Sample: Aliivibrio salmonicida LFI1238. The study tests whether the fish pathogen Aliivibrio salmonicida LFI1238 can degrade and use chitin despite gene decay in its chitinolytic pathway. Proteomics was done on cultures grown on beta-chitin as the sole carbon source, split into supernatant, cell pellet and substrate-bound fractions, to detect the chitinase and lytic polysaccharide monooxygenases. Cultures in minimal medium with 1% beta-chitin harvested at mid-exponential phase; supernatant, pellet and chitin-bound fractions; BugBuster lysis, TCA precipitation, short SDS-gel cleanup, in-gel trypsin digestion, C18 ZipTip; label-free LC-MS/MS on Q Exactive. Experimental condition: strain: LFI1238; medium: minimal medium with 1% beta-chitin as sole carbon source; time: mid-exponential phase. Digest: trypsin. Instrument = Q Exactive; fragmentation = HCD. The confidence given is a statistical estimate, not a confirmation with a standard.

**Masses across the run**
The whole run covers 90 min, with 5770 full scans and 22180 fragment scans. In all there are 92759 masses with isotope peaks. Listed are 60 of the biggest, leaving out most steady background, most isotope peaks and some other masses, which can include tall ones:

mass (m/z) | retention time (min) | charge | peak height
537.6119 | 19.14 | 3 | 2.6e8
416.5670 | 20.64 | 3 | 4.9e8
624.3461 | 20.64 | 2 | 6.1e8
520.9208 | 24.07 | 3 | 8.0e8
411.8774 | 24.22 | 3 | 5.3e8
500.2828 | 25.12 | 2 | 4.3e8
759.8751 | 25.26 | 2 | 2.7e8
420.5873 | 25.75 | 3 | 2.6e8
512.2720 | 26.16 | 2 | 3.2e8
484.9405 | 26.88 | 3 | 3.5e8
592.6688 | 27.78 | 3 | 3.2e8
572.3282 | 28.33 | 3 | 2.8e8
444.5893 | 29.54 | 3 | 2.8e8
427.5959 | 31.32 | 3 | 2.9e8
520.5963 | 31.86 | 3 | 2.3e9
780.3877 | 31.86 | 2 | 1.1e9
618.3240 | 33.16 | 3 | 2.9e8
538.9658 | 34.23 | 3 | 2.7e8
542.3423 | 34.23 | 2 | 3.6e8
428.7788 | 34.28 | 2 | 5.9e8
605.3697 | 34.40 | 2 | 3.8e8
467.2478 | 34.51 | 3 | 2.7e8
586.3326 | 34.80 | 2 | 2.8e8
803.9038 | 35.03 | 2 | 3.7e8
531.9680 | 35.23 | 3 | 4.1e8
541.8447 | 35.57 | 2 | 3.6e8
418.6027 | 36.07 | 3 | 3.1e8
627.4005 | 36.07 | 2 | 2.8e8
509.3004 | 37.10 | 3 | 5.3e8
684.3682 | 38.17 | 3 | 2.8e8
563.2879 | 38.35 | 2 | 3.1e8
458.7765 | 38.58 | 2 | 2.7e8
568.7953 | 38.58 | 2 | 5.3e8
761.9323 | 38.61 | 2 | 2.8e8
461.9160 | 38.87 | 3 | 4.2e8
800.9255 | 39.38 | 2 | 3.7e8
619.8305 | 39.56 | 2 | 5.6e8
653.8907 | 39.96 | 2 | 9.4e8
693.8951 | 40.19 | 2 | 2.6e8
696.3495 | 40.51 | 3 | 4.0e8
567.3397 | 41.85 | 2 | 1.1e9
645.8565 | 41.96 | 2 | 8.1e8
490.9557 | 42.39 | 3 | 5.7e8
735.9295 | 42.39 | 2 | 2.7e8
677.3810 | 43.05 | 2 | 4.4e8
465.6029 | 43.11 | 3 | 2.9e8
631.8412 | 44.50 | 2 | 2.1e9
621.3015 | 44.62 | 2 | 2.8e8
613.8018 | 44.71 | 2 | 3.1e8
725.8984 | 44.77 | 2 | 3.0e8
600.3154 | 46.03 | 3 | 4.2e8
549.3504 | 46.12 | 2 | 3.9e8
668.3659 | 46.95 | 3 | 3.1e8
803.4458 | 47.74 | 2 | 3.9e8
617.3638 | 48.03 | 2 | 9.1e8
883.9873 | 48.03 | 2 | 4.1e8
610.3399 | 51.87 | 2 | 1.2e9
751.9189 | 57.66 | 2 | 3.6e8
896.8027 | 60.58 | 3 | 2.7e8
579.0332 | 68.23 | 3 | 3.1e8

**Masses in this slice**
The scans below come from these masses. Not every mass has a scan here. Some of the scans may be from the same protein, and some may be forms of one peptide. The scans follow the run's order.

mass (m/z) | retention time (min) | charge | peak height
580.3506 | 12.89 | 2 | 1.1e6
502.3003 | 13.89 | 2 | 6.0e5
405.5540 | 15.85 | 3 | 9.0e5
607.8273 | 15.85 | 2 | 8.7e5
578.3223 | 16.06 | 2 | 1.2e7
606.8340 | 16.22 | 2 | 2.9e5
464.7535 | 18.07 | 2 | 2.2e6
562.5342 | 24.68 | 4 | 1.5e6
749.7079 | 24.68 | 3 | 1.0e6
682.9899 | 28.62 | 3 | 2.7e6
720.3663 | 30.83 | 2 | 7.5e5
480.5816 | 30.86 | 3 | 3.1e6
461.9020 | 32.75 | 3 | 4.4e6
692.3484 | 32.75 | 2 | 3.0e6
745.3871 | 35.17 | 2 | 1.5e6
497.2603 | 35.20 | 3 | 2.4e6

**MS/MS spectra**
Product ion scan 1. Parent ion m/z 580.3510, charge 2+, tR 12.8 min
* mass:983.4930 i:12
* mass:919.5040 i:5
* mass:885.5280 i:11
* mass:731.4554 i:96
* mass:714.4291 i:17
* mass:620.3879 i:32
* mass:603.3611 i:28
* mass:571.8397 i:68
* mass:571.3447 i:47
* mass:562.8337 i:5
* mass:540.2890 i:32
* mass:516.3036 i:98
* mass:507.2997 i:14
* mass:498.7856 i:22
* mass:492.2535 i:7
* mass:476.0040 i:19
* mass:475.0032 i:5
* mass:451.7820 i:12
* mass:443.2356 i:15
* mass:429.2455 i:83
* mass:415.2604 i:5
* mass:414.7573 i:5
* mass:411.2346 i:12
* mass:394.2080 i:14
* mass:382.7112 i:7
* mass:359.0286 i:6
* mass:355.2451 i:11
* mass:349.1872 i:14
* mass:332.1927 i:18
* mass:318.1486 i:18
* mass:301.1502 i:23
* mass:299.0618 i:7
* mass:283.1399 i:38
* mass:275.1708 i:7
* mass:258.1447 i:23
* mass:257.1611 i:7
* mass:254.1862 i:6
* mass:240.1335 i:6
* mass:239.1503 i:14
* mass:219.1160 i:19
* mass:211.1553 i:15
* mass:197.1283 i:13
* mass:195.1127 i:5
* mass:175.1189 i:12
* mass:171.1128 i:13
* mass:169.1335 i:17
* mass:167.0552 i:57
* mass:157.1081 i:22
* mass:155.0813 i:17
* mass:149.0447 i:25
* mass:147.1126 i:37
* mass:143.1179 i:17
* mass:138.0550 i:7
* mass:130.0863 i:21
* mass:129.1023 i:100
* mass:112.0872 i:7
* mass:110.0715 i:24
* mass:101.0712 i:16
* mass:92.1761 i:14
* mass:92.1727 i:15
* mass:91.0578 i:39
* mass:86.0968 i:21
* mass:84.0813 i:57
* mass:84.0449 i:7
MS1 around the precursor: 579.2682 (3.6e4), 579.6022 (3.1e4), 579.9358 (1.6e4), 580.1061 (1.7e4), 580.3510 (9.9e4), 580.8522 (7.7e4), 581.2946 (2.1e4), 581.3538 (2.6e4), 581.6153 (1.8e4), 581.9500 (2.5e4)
Assigned peaks: 84.04 (immonium Q-NH3); 84.08 (immonium K-NH3); 101.07 (immonium Q); 112.09 (immonium R-NH3); 129.10 (y1-H2O); 130.09 (y1-NH3); 147.11 (y1); 239.15 (b2-NH3); 257.16 (y2-H2O); 258.14 (y2-NH3); 275.17 (y2); 283.14 (int PGQ); 332.19 (y3); 355.25 (b3); 411.23 (y4-H2O); 414.76 (b7^2); 415.26 (b7^2 M+1); 429.25 (y4); 498.79 (b9-NH3^2); 507.30 (b9^2); 571.34 (prec-H2O^2); 571.84 (prec-NH3^2); 603.36 (b5); 714.43 (b6-NH3); 731.46 (b6); 885.53 (b8)
ID: RVVTFKPGQK (confident)

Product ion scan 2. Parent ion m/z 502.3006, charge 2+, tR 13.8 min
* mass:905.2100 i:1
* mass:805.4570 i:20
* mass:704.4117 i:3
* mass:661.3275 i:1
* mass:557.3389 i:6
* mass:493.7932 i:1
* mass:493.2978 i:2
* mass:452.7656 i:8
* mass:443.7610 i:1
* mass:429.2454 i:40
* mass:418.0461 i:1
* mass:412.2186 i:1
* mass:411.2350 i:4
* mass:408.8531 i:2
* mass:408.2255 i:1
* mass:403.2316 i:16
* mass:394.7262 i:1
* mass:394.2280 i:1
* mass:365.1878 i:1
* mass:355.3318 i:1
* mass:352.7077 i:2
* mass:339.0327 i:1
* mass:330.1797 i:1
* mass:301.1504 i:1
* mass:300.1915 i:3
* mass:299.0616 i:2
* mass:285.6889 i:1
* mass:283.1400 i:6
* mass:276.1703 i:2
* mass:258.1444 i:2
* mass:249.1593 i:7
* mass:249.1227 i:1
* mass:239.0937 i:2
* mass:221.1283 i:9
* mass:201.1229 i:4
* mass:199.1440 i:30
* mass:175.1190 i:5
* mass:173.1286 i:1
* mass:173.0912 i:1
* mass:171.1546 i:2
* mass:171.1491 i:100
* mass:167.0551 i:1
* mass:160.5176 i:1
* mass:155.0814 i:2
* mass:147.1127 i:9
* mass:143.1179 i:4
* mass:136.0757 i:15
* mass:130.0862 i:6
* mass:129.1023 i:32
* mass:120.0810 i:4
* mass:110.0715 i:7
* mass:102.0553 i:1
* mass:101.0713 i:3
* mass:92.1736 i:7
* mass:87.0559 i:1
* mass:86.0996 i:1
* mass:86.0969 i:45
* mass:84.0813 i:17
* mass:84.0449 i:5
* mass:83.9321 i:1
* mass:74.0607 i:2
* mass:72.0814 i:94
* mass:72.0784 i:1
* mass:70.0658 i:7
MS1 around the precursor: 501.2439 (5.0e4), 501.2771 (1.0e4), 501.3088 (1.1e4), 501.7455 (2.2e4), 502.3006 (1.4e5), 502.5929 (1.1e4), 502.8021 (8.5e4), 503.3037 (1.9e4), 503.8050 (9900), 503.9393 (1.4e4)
Relative to scan 1, this peptide measures about 156.10 Da lighter. The peaks in common include scan 1's y1 and y4. Moved by the same mass: scan 1's b3 to 199.14 (b2 here).
Assigned peaks: 70.07 (immonium P); 72.08 (immonium V); 74.06 (immonium T); 84.04 (immonium Q-NH3); 84.08 (immonium K-NH3); 101.07 (immonium Q); 120.08 (immonium F); 129.10 (y1-H2O); 130.09 (y1-NH3); 147.11 (y1); 155.08 (int PG); 171.15 (a2); 173.13 (int VT-CO); 199.14 (b2); 201.12 (int VT); 221.13 (int TF-CO); 249.12 (int TF); 258.14 (y2-NH3); 276.17 (int FK); 283.14 (int PGQ); 300.19 (b3); 352.71 (y6^2); 394.23 (y7-H2O^2); 403.23 (y7^2); 411.24 (y4-H2O); 412.22 (y4-NH3); 429.25 (y4); 443.76 (y8-H2O^2); 452.77 (y8^2); 493.30 (prec-H2O^2); 557.34 (y5); 704.41 (y6); 805.46 (y7)
ID: VVTFKPGQK (confident)

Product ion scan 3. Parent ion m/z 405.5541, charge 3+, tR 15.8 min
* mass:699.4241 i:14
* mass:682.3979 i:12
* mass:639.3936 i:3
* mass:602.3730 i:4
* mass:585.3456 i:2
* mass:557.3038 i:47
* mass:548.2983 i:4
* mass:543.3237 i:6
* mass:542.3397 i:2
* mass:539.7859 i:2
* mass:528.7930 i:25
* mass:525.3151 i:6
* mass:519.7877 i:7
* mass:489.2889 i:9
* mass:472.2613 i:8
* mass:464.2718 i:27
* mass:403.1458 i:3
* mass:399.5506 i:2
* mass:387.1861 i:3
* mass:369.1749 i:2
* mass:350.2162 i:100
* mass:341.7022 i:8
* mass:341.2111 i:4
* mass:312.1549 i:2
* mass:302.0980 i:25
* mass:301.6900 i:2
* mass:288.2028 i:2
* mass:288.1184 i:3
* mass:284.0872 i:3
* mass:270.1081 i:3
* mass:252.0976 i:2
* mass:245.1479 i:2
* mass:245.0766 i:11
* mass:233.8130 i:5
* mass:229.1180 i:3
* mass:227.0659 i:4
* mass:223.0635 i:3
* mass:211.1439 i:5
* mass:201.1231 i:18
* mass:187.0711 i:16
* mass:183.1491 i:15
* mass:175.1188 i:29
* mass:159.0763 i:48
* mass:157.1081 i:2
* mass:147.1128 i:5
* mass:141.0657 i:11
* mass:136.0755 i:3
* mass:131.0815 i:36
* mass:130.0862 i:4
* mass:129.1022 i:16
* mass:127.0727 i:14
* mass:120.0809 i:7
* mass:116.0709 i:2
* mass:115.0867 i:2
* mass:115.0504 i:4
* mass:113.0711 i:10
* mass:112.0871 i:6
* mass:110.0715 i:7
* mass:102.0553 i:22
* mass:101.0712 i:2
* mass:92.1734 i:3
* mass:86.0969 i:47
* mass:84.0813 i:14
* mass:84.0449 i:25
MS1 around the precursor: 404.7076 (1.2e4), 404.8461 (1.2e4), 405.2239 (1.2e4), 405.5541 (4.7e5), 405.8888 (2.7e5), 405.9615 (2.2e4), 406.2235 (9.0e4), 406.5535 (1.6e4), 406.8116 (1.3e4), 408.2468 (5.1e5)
Assigned peaks: 84.04 (immonium E-H2O); 86.10 (immonium L/I); 102.06 (immonium E); 112.09 (immonium R-NH3); 131.08 (a2); 141.07 (b2-H2O); 157.11 (y1-H2O); 159.08 (b2); 175.12 (y1); 183.15 (int IP-CO); 187.07 (int GE); 201.12 (int IS); 211.14 (int IP); 227.07 (int ED-H2O); 229.12 (int DI); 245.08 (int ED); 245.15 (y4^2); 270.11 (b3-H2O); 284.09 (int GED-H2O); 288.12 (b3); 301.69 (y5^2); 302.10 (int GED); 341.21 (y6-H2O^2); 341.70 (y6-NH3^2); 350.22 (y6^2); 399.55 (prec-H2O^3); 403.15 (b4); 464.27 (y8^2); 472.26 (y4-NH3); 489.29 (y4); 519.79 (y9-H2O^2); 525.32 (int PISAR); 528.79 (y9^2); 548.30 (y10-H2O^2); 557.30 (y10^2); 585.35 (y5-NH3); 602.37 (y5); 682.40 (y6-NH3); 699.42 (y6)
ID: TGEDIPISARR (confident)

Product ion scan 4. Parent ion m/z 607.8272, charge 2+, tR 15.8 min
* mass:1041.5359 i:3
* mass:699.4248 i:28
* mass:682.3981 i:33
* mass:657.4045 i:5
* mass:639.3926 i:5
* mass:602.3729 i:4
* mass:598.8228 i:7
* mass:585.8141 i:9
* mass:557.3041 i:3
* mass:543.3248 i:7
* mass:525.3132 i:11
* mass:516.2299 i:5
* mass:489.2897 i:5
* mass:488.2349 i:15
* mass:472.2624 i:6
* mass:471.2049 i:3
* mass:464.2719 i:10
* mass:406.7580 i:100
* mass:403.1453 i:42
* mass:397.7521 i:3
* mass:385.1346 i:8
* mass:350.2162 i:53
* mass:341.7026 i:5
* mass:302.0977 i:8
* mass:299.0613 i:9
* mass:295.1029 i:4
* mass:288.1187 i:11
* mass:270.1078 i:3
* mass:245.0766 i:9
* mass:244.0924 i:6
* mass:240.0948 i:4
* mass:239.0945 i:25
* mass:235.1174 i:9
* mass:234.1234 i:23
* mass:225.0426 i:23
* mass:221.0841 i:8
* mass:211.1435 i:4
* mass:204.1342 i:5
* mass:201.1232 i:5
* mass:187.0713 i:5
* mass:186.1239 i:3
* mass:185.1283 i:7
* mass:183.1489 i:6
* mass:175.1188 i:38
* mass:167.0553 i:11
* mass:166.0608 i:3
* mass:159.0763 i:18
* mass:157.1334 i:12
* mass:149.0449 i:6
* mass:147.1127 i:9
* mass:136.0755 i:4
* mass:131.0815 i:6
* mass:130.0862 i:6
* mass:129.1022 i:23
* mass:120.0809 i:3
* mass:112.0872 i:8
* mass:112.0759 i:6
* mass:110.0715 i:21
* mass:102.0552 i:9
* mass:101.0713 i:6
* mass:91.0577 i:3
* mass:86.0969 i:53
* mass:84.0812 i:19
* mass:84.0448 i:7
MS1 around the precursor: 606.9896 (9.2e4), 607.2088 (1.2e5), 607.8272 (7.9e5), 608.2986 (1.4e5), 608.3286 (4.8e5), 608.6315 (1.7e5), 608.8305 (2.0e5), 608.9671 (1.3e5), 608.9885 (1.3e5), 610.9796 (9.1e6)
The same neutral mass as scan 3, at another charge and at about the same time. Recurring here: that scan's b4, y1, y4, y5, y6, y6^2, y8^2 and y10^2.
Assigned peaks: 84.04 (immonium E-H2O); 86.10 (immonium L/I); 102.06 (immonium E); 112.09 (immonium R-NH3); 131.08 (a2); 159.08 (b2); 175.12 (y1); 183.15 (int IP-CO); 187.07 (int GE); 201.12 (int IS); 211.14 (int IP); 245.08 (int ED); 270.11 (b3-H2O); 288.12 (b3); 302.10 (int GED); 341.70 (y6-NH3^2); 350.22 (y6^2); 385.13 (b4-H2O); 397.75 (y7-H2O^2); 403.15 (b4); 406.76 (y7^2); 464.27 (y8^2); 472.26 (y4-NH3); 488.23 (a5); 489.29 (y4); 516.23 (b5); 525.31 (int PISAR); 557.30 (y10^2); 598.82 (prec-H2O^2); 602.37 (y5); 682.40 (y6-NH3); 699.42 (y6)
ID: TGEDIPISARR (confident)

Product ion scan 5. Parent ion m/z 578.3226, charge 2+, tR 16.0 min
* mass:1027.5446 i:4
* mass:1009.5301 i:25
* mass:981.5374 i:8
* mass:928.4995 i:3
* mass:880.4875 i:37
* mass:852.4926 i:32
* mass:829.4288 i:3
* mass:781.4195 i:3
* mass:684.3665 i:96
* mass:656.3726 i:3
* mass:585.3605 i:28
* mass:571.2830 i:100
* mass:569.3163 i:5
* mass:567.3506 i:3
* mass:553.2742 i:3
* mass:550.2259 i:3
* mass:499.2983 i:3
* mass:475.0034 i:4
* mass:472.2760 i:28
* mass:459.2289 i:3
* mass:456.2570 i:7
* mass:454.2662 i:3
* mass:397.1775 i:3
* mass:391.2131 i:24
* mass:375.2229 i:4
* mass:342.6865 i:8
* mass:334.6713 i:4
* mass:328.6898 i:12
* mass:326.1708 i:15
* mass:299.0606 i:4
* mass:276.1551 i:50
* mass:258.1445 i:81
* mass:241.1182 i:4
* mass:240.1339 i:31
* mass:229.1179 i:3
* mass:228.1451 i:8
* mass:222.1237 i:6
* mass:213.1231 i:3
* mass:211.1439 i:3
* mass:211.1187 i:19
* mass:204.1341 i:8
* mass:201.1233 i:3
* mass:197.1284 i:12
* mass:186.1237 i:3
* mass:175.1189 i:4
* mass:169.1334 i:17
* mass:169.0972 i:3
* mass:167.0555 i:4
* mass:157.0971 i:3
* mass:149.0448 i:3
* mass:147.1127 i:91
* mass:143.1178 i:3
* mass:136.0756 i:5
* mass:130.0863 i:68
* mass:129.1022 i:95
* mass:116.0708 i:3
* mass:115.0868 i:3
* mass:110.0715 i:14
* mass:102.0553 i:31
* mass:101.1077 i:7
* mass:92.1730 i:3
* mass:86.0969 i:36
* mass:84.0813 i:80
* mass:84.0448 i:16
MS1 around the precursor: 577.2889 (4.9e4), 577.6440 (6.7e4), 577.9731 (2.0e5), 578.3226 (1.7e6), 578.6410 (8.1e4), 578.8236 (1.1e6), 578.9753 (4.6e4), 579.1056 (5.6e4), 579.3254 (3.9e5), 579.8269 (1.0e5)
Assigned peaks: 84.04 (immonium E-H2O); 84.08 (immonium K-NH3); 86.10 (immonium L/I); 101.11 (immonium K); 102.06 (immonium E); 129.10 (y1-H2O); 130.09 (y1-NH3); 147.11 (y1); 169.13 (int PV-CO); 197.13 (int PV); 201.12 (int VE-CO); 211.12 (b2-NH3); 211.14 (int LP); 228.15 (b2); 229.12 (int VE); 258.14 (y2-H2O); 276.16 (y2); 326.17 (int DLP); 342.69 (b6^2); 375.22 (y3); 391.21 (b7^2); 454.27 (y4-H2O); 456.26 (b4); 472.28 (y4); 553.27 (b5-H2O); 567.35 (y5-H2O); 569.32 (prec-H2O^2); 571.28 (b5); 585.36 (y5); 656.37 (a6); 684.37 (b6); 781.42 (b7); 829.43 (y7); 852.49 (a8); 880.49 (b8); 928.50 (y8); 981.54 (a9); 1009.53 (b9)
ID: ARVEDLPVEK (confident)

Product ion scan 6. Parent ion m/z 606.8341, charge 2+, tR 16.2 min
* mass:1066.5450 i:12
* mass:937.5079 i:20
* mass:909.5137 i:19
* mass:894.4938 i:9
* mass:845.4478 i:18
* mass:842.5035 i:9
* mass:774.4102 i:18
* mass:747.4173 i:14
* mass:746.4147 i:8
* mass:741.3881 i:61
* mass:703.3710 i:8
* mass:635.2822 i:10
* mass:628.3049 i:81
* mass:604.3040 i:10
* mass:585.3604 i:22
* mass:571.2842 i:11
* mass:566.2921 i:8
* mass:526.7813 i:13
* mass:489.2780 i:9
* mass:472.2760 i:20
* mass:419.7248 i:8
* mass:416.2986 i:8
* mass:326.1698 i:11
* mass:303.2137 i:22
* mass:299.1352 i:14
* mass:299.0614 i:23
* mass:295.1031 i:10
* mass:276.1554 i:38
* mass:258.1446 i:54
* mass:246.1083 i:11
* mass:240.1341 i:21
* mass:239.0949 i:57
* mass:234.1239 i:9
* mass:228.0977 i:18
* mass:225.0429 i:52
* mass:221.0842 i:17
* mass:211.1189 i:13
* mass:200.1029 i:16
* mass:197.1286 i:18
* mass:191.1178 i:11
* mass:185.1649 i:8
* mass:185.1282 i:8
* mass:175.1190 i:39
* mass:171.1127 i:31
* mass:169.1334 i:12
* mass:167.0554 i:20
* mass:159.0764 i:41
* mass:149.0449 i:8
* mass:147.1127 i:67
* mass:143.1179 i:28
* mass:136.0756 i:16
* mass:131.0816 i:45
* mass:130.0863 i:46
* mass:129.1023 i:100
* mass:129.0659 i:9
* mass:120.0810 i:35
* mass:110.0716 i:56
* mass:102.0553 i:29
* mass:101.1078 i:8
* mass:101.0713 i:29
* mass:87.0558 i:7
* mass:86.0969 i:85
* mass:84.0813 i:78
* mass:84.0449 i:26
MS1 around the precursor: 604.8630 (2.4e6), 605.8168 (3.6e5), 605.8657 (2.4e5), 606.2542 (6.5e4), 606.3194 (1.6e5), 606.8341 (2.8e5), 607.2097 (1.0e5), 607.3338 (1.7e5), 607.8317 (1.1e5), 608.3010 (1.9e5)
Assigned peaks: 84.04 (immonium E-H2O); 84.08 (immonium K-NH3); 86.10 (immonium L/I); 101.11 (immonium K); 102.06 (immonium E); 129.10 (y1-H2O); 130.09 (y1-NH3); 147.11 (y1); 211.12 (b2-NH3); 258.14 (y2-H2O); 276.16 (y2); 326.17 (int DLP); 419.72 (b7^2); 472.28 (y4); 585.36 (y5); 628.30 (b5); 741.39 (b6); 909.51 (a8); 937.51 (b8); 1066.55 (b9)
ID: ARVE(cam)DLPVEK (unlikely) / ARVED(cam)LPVEK (unlikely) / (cam)-ARVEDLPVEK (unlikely)

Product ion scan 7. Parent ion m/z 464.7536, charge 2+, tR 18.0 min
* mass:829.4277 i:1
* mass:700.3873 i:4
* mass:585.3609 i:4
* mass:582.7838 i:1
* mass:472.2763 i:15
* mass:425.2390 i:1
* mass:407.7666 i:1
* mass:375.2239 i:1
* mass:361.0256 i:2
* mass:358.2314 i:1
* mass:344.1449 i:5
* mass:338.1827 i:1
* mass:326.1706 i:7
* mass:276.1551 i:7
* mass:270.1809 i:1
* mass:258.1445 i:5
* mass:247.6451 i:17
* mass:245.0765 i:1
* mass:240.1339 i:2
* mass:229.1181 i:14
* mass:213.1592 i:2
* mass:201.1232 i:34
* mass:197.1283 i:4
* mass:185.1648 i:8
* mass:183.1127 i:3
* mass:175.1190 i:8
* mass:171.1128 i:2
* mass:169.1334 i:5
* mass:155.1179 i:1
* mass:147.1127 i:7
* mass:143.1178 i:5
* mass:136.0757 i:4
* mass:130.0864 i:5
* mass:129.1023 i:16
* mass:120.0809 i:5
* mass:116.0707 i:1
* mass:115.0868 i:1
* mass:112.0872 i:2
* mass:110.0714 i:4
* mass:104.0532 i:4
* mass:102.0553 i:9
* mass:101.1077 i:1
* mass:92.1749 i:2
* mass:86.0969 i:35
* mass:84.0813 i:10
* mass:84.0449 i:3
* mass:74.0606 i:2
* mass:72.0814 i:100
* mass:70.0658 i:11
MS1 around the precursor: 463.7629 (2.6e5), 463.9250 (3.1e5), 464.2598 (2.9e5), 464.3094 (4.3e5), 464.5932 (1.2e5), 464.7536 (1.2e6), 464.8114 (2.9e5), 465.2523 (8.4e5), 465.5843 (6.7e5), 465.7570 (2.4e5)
Relative to scan 5, the neutral mass is about 227.14 Da lighter. Shared peaks include that scan's y1, y2, y3, y4, y5 and y7. Shifted by that mass: scan 5's b4 to 229.12 (b2 here), b5 to 344.14 (b3 here).
Assigned peaks: 70.07 (immonium P); 72.08 (immonium V); 84.04 (immonium E-H2O); 84.08 (immonium K-NH3); 86.10 (immonium L/I); 101.11 (immonium K); 102.06 (immonium E); 129.10 (y1-H2O); 130.09 (y1-NH3); 147.11 (y1); 169.13 (int PV-CO); 197.13 (int PV); 201.12 (a2); 229.12 (b2); 245.08 (int ED); 258.14 (y2-H2O); 276.16 (y2); 326.17 (int DLP); 344.14 (b3); 375.22 (y3); 425.24 (int DLPV); 472.28 (y4); 585.36 (y5); 700.39 (y6); 829.43 (y7)
ID: VEDLPVEK (confident)

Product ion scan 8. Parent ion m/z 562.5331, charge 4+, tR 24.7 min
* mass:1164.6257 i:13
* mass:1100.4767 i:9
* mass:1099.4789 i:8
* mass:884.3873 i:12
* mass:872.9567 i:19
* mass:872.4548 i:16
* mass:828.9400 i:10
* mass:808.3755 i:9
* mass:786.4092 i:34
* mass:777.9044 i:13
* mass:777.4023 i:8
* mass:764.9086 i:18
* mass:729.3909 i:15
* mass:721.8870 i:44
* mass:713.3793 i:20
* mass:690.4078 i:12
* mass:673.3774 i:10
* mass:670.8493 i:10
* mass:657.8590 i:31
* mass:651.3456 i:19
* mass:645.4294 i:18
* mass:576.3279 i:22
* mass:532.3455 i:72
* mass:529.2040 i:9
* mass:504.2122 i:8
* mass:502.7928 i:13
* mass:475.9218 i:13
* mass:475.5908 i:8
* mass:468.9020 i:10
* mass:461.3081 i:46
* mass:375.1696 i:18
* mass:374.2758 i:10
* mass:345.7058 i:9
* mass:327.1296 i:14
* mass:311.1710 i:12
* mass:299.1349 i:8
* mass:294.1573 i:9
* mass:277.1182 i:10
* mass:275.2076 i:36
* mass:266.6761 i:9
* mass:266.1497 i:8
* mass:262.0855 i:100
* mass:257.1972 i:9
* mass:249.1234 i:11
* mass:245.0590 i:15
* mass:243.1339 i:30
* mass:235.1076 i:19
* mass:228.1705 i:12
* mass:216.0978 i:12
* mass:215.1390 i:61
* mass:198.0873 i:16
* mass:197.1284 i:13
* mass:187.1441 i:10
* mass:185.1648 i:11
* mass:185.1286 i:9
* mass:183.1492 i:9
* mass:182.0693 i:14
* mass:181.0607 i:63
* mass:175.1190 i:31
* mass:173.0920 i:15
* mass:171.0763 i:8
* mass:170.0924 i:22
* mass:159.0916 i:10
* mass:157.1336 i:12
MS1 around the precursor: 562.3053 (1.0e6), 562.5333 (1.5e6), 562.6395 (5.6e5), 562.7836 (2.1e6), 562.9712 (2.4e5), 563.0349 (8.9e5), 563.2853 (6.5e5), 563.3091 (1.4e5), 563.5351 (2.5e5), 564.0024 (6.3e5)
Assigned peaks: 198.09 (b2-CH4SO); 216.10 (int SGA); 245.06 (b2-NH3); 257.20 (y2-H2O); 262.09 (b2); 266.68 (y5^2); 275.21 (y2); 294.16 (int GVH); 311.17 (b3-CH4SO); 374.28 (y3); 375.17 (b3); 461.31 (y4); 504.21 (b4); 529.20 (int HFED); 532.35 (y5); 645.43 (y6); 651.35 (y11^2); 729.39 (y13^2); 764.91 (y14^2); 828.94 (y16^2); 872.45 (y17^2); 872.96 (y17^2 M+1); 1164.63 (y10)
ID: NM(ox)IESGAAGVHFEDQLASVKK (confident)

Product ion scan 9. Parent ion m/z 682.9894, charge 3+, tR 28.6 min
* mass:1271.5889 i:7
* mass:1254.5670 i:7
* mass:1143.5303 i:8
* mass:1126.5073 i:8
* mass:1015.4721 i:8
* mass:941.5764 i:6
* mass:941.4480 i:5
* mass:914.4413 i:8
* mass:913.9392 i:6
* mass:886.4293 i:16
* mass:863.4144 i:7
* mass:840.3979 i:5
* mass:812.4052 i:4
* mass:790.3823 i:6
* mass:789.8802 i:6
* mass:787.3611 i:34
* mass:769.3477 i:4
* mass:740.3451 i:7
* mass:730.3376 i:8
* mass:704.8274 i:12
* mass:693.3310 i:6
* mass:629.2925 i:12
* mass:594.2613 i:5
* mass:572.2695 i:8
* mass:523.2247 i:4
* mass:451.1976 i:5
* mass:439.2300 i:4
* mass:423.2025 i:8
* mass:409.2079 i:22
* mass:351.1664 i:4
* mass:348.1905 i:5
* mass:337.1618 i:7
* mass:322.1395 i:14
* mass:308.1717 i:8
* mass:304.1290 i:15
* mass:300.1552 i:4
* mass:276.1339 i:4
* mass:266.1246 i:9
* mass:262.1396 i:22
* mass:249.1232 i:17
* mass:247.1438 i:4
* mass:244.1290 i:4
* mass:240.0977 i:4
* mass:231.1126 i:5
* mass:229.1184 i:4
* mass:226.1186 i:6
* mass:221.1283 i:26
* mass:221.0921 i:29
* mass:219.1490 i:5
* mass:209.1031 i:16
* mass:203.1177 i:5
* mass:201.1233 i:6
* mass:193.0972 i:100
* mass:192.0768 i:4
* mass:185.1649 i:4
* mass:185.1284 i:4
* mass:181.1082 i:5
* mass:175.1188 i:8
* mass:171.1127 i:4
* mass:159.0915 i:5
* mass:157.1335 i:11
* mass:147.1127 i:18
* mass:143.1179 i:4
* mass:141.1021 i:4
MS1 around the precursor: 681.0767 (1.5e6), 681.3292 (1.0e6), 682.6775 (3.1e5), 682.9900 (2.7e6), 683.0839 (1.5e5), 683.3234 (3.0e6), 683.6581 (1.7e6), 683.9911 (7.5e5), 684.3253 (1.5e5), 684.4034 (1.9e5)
Assigned peaks: 143.12 (int VA-CO); 147.11 (y1); 171.11 (int VA); 181.11 (int AH-CO); 193.10 (a2); 201.12 (int EV-CO); 209.10 (int AH); 219.15 (int FV-CO); 221.09 (b2); 221.13 (int TF-CO); 229.12 (int EV); 231.11 (int TF-H2O); 244.13 (y2-H2O); 247.14 (int FV); 249.12 (int TF); 262.14 (y2); 266.12 (int HQ); 304.13 (b3-H2O); 308.17 (int VAH); 322.14 (b3); 337.16 (int AHQ); 348.19 (int TFV); 409.21 (y3); 451.20 (b4-H2O); 523.22 (int HQQE); 572.27 (y4); 629.29 (y5); 704.83 (y12^2); 730.34 (y6); 740.35 (y13^2); 769.35 (y7-H2O); 787.36 (y7); 789.88 (y14^2); 790.38 (y14^2 M+1); 863.41 (y15^2); 886.43 (y8); 913.94 (y16^2); 914.44 (y16^2 M+1); 1015.47 (y9); 1126.51 (y10-NH3); 1143.53 (y10); 1254.57 (y11-NH3); 1271.59 (y11)
ID: GYTFVAHQQEVGTGYFDK (confident)

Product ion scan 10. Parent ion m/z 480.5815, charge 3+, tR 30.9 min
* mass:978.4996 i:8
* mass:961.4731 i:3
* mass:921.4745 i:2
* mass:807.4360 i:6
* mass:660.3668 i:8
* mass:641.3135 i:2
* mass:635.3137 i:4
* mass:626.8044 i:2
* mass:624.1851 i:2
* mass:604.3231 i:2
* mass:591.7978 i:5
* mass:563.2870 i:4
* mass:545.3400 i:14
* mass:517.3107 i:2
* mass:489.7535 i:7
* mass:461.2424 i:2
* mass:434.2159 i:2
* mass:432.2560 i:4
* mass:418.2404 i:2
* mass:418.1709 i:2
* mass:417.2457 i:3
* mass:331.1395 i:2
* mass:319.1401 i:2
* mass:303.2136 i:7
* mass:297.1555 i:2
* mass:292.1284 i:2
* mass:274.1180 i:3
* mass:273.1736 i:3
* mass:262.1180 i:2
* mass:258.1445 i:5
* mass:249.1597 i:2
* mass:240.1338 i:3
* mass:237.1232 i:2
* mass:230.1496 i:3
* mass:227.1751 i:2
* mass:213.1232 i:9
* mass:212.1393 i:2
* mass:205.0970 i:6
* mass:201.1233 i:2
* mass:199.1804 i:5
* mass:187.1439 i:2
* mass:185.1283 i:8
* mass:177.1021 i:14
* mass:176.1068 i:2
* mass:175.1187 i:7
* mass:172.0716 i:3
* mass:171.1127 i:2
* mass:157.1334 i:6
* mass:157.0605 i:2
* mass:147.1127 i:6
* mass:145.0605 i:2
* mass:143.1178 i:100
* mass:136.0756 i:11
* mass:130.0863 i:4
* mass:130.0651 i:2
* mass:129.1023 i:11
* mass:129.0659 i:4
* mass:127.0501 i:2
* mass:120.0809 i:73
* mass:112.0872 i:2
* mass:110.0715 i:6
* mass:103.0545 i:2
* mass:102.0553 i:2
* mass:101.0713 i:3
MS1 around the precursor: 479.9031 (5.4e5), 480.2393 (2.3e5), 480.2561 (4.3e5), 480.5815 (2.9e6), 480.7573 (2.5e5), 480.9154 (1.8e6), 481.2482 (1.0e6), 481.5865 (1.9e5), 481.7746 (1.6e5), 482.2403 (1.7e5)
Assigned peaks: 102.06 (immonium E); 112.09 (immonium R-NH3); 120.08 (immonium F); 127.05 (int SG-H2O); 129.10 (y1-H2O); 130.09 (y1-NH3); 143.12 (a1); 145.06 (int SG); 147.11 (y1); 171.11 (b1); 172.07 (int GN); 177.10 (int GF-CO); 205.10 (int GF); 230.15 (a2); 240.13 (b2-H2O); 258.14 (b2); 262.12 (int NF); 273.17 (y4^2); 274.12 (int SGF-H2O); 292.13 (int SGF); 297.16 (b3-H2O); 319.14 (int FGN); 432.26 (y3); 461.24 (y7^2); 489.75 (y8^2); 545.34 (y4); 563.29 (y9^2); 591.80 (y10^2); 626.80 (y11-NH3^2); 635.31 (y11^2); 660.37 (y5); 807.44 (y6); 921.47 (y7); 961.47 (y8-NH3); 978.50 (y8)
ID: (cam)-LSGFGNFDLREK (probable)

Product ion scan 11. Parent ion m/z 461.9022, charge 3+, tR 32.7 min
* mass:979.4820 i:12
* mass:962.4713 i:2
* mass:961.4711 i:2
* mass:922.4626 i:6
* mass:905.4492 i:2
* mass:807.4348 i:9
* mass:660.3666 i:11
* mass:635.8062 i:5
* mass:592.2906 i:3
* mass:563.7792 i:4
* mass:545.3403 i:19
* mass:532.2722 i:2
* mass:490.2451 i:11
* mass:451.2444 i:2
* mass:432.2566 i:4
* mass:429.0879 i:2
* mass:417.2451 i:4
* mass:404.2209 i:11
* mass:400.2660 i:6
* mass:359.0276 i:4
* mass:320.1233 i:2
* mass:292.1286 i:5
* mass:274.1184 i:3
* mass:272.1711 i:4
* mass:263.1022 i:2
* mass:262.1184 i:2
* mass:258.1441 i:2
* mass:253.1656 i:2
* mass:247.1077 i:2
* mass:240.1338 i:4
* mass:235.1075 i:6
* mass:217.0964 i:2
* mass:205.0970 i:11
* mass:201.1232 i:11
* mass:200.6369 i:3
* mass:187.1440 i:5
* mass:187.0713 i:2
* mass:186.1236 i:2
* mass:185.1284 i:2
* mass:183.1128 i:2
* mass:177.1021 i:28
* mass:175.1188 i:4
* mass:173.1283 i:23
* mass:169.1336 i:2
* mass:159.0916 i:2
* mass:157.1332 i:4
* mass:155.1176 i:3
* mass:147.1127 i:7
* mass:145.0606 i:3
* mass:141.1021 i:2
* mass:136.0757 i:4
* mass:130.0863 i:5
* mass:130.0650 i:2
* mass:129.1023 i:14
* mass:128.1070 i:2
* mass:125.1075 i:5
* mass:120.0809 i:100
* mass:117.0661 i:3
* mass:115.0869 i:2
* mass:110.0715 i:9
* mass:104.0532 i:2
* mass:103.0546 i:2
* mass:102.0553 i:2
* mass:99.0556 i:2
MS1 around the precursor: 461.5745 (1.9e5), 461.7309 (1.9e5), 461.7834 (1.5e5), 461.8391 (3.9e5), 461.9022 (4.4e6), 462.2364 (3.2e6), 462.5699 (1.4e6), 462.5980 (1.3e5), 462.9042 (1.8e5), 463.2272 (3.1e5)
Relative to scan 10, the neutral mass is about 56.04 Da lighter. Recurring here: scan 10's y1, y3, y4, y5 and y6. Moved by the same mass, divided by the ion's charge: that scan's y8 to 922.46 (y7 here), y10^2 to 563.78 (y9^2 here).
Assigned peaks: 102.06 (immonium E); 117.07 (int SG-CO); 120.08 (immonium F); 129.10 (y1-H2O); 130.09 (y1-NH3); 145.06 (int SG); 147.11 (y1); 173.13 (a2); 177.10 (int GF-CO); 183.11 (b2-H2O); 201.12 (b2); 205.10 (int GF); 235.11 (int N(deam)F-CO); 240.13 (b3-H2O); 258.14 (b3); 262.12 (int GFG); 263.10 (int N(deam)F); 274.12 (int SGF-H2O); 292.13 (int SGF); 320.12 (int FGN(deam)); 404.22 (y6^2); 432.26 (y3); 490.25 (y8^2); 545.34 (y4); 563.78 (y9^2); 592.29 (y10^2); 635.81 (y11^2); 660.37 (y5); 807.43 (y6); 922.46 (y7); 961.47 (y8-H2O); 962.47 (y8-H2O M+1); 979.48 (y8)
ID: LSGFGN(deam)FDLREK (confident)

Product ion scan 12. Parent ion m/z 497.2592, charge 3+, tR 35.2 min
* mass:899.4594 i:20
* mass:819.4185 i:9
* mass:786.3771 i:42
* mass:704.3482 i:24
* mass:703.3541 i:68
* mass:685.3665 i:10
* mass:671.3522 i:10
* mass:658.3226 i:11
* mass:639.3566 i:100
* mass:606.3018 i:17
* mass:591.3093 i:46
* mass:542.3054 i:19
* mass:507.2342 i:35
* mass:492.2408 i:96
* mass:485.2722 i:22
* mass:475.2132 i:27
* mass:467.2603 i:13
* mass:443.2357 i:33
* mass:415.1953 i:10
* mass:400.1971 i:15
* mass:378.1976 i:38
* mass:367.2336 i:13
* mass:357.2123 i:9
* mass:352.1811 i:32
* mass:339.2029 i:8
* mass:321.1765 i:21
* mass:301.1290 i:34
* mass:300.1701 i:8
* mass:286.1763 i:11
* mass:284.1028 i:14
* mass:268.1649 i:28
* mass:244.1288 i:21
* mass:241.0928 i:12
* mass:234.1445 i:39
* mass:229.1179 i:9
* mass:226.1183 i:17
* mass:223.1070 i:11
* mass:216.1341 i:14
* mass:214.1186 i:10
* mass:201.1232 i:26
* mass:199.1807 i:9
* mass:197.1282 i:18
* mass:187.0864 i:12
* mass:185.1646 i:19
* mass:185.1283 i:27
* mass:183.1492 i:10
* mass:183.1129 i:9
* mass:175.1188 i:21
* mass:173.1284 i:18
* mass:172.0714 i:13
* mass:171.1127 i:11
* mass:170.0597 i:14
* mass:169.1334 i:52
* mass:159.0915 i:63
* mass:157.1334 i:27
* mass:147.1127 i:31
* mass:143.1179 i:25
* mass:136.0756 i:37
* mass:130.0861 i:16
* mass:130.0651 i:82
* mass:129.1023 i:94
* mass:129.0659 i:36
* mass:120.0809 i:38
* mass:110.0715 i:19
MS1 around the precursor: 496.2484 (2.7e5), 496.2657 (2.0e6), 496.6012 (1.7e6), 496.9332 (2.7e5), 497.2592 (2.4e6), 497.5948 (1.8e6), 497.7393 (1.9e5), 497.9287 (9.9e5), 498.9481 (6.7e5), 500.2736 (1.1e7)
Assigned peaks: 129.07 (b2); 129.10 (y1-H2O); 130.09 (y1-NH3); 147.11 (y1); 159.09 (immonium W); 216.13 (y2-H2O); 234.14 (y2); 321.18 (y3); 357.21 (int DKL); 378.20 (y4); 415.20 (int LWD); 467.26 (b5-H2O); 475.21 (y5-NH3); 485.27 (b5); 492.24 (y5); 591.31 (y6); 671.35 (b6); 786.38 (b7); 819.42 (y8); 899.46 (b8)
ID: GADKLWDLVNGSSK (confident)

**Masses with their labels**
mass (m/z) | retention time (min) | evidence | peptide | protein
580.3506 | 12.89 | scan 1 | RVVTFKPGQK | ihfA
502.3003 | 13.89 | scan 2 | VVTFKPGQK | ihfA
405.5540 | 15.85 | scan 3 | TGEDIPISARR | ihfA
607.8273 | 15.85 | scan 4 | TGEDIPISARR | ihfA
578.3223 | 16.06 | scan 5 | ARVEDLPVEK | ihfA
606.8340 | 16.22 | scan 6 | ARVE(cam)DLPVEK (only a guess) | ihfA, if the peptide is right
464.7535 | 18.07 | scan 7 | VEDLPVEK | ihfA
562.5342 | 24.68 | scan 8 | NM(ox)IESGAAGVHFEDQLASVKK | aceA
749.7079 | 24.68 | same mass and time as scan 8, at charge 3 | NM(ox)IESGAAGVHFEDQLASVKK | aceA
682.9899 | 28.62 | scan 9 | GYTFVAHQQEVGTGYFDK | aceA
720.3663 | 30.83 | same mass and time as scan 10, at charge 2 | (cam)-LSGFGNFDLREK | ihfA
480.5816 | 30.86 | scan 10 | (cam)-LSGFGNFDLREK | ihfA
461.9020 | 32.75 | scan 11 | LSGFGN(deam)FDLREK | ihfA
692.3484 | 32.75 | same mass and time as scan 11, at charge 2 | LSGFGN(deam)FDLREK | ihfA
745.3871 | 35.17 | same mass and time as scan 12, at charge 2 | GADKLWDLVNGSSK | aceA
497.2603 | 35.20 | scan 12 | GADKLWDLVNGSSK | aceA

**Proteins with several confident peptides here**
- Scans 1, 2, 3, 4, 5, 7, 10 and 11: 6 peptides of Integration host factor subunit alpha (ihfA, B6EN06). These scans cover residues 46-57, 67-86 and 89-98 of its 98 residues. Scan 6 may belong here too.
- Scans 8, 9 and 12: 3 peptides of Isocitrate lyase (aceA, B6EK68). These scans cover residues 55-68, 178-198 and 397-414 of its 442 residues.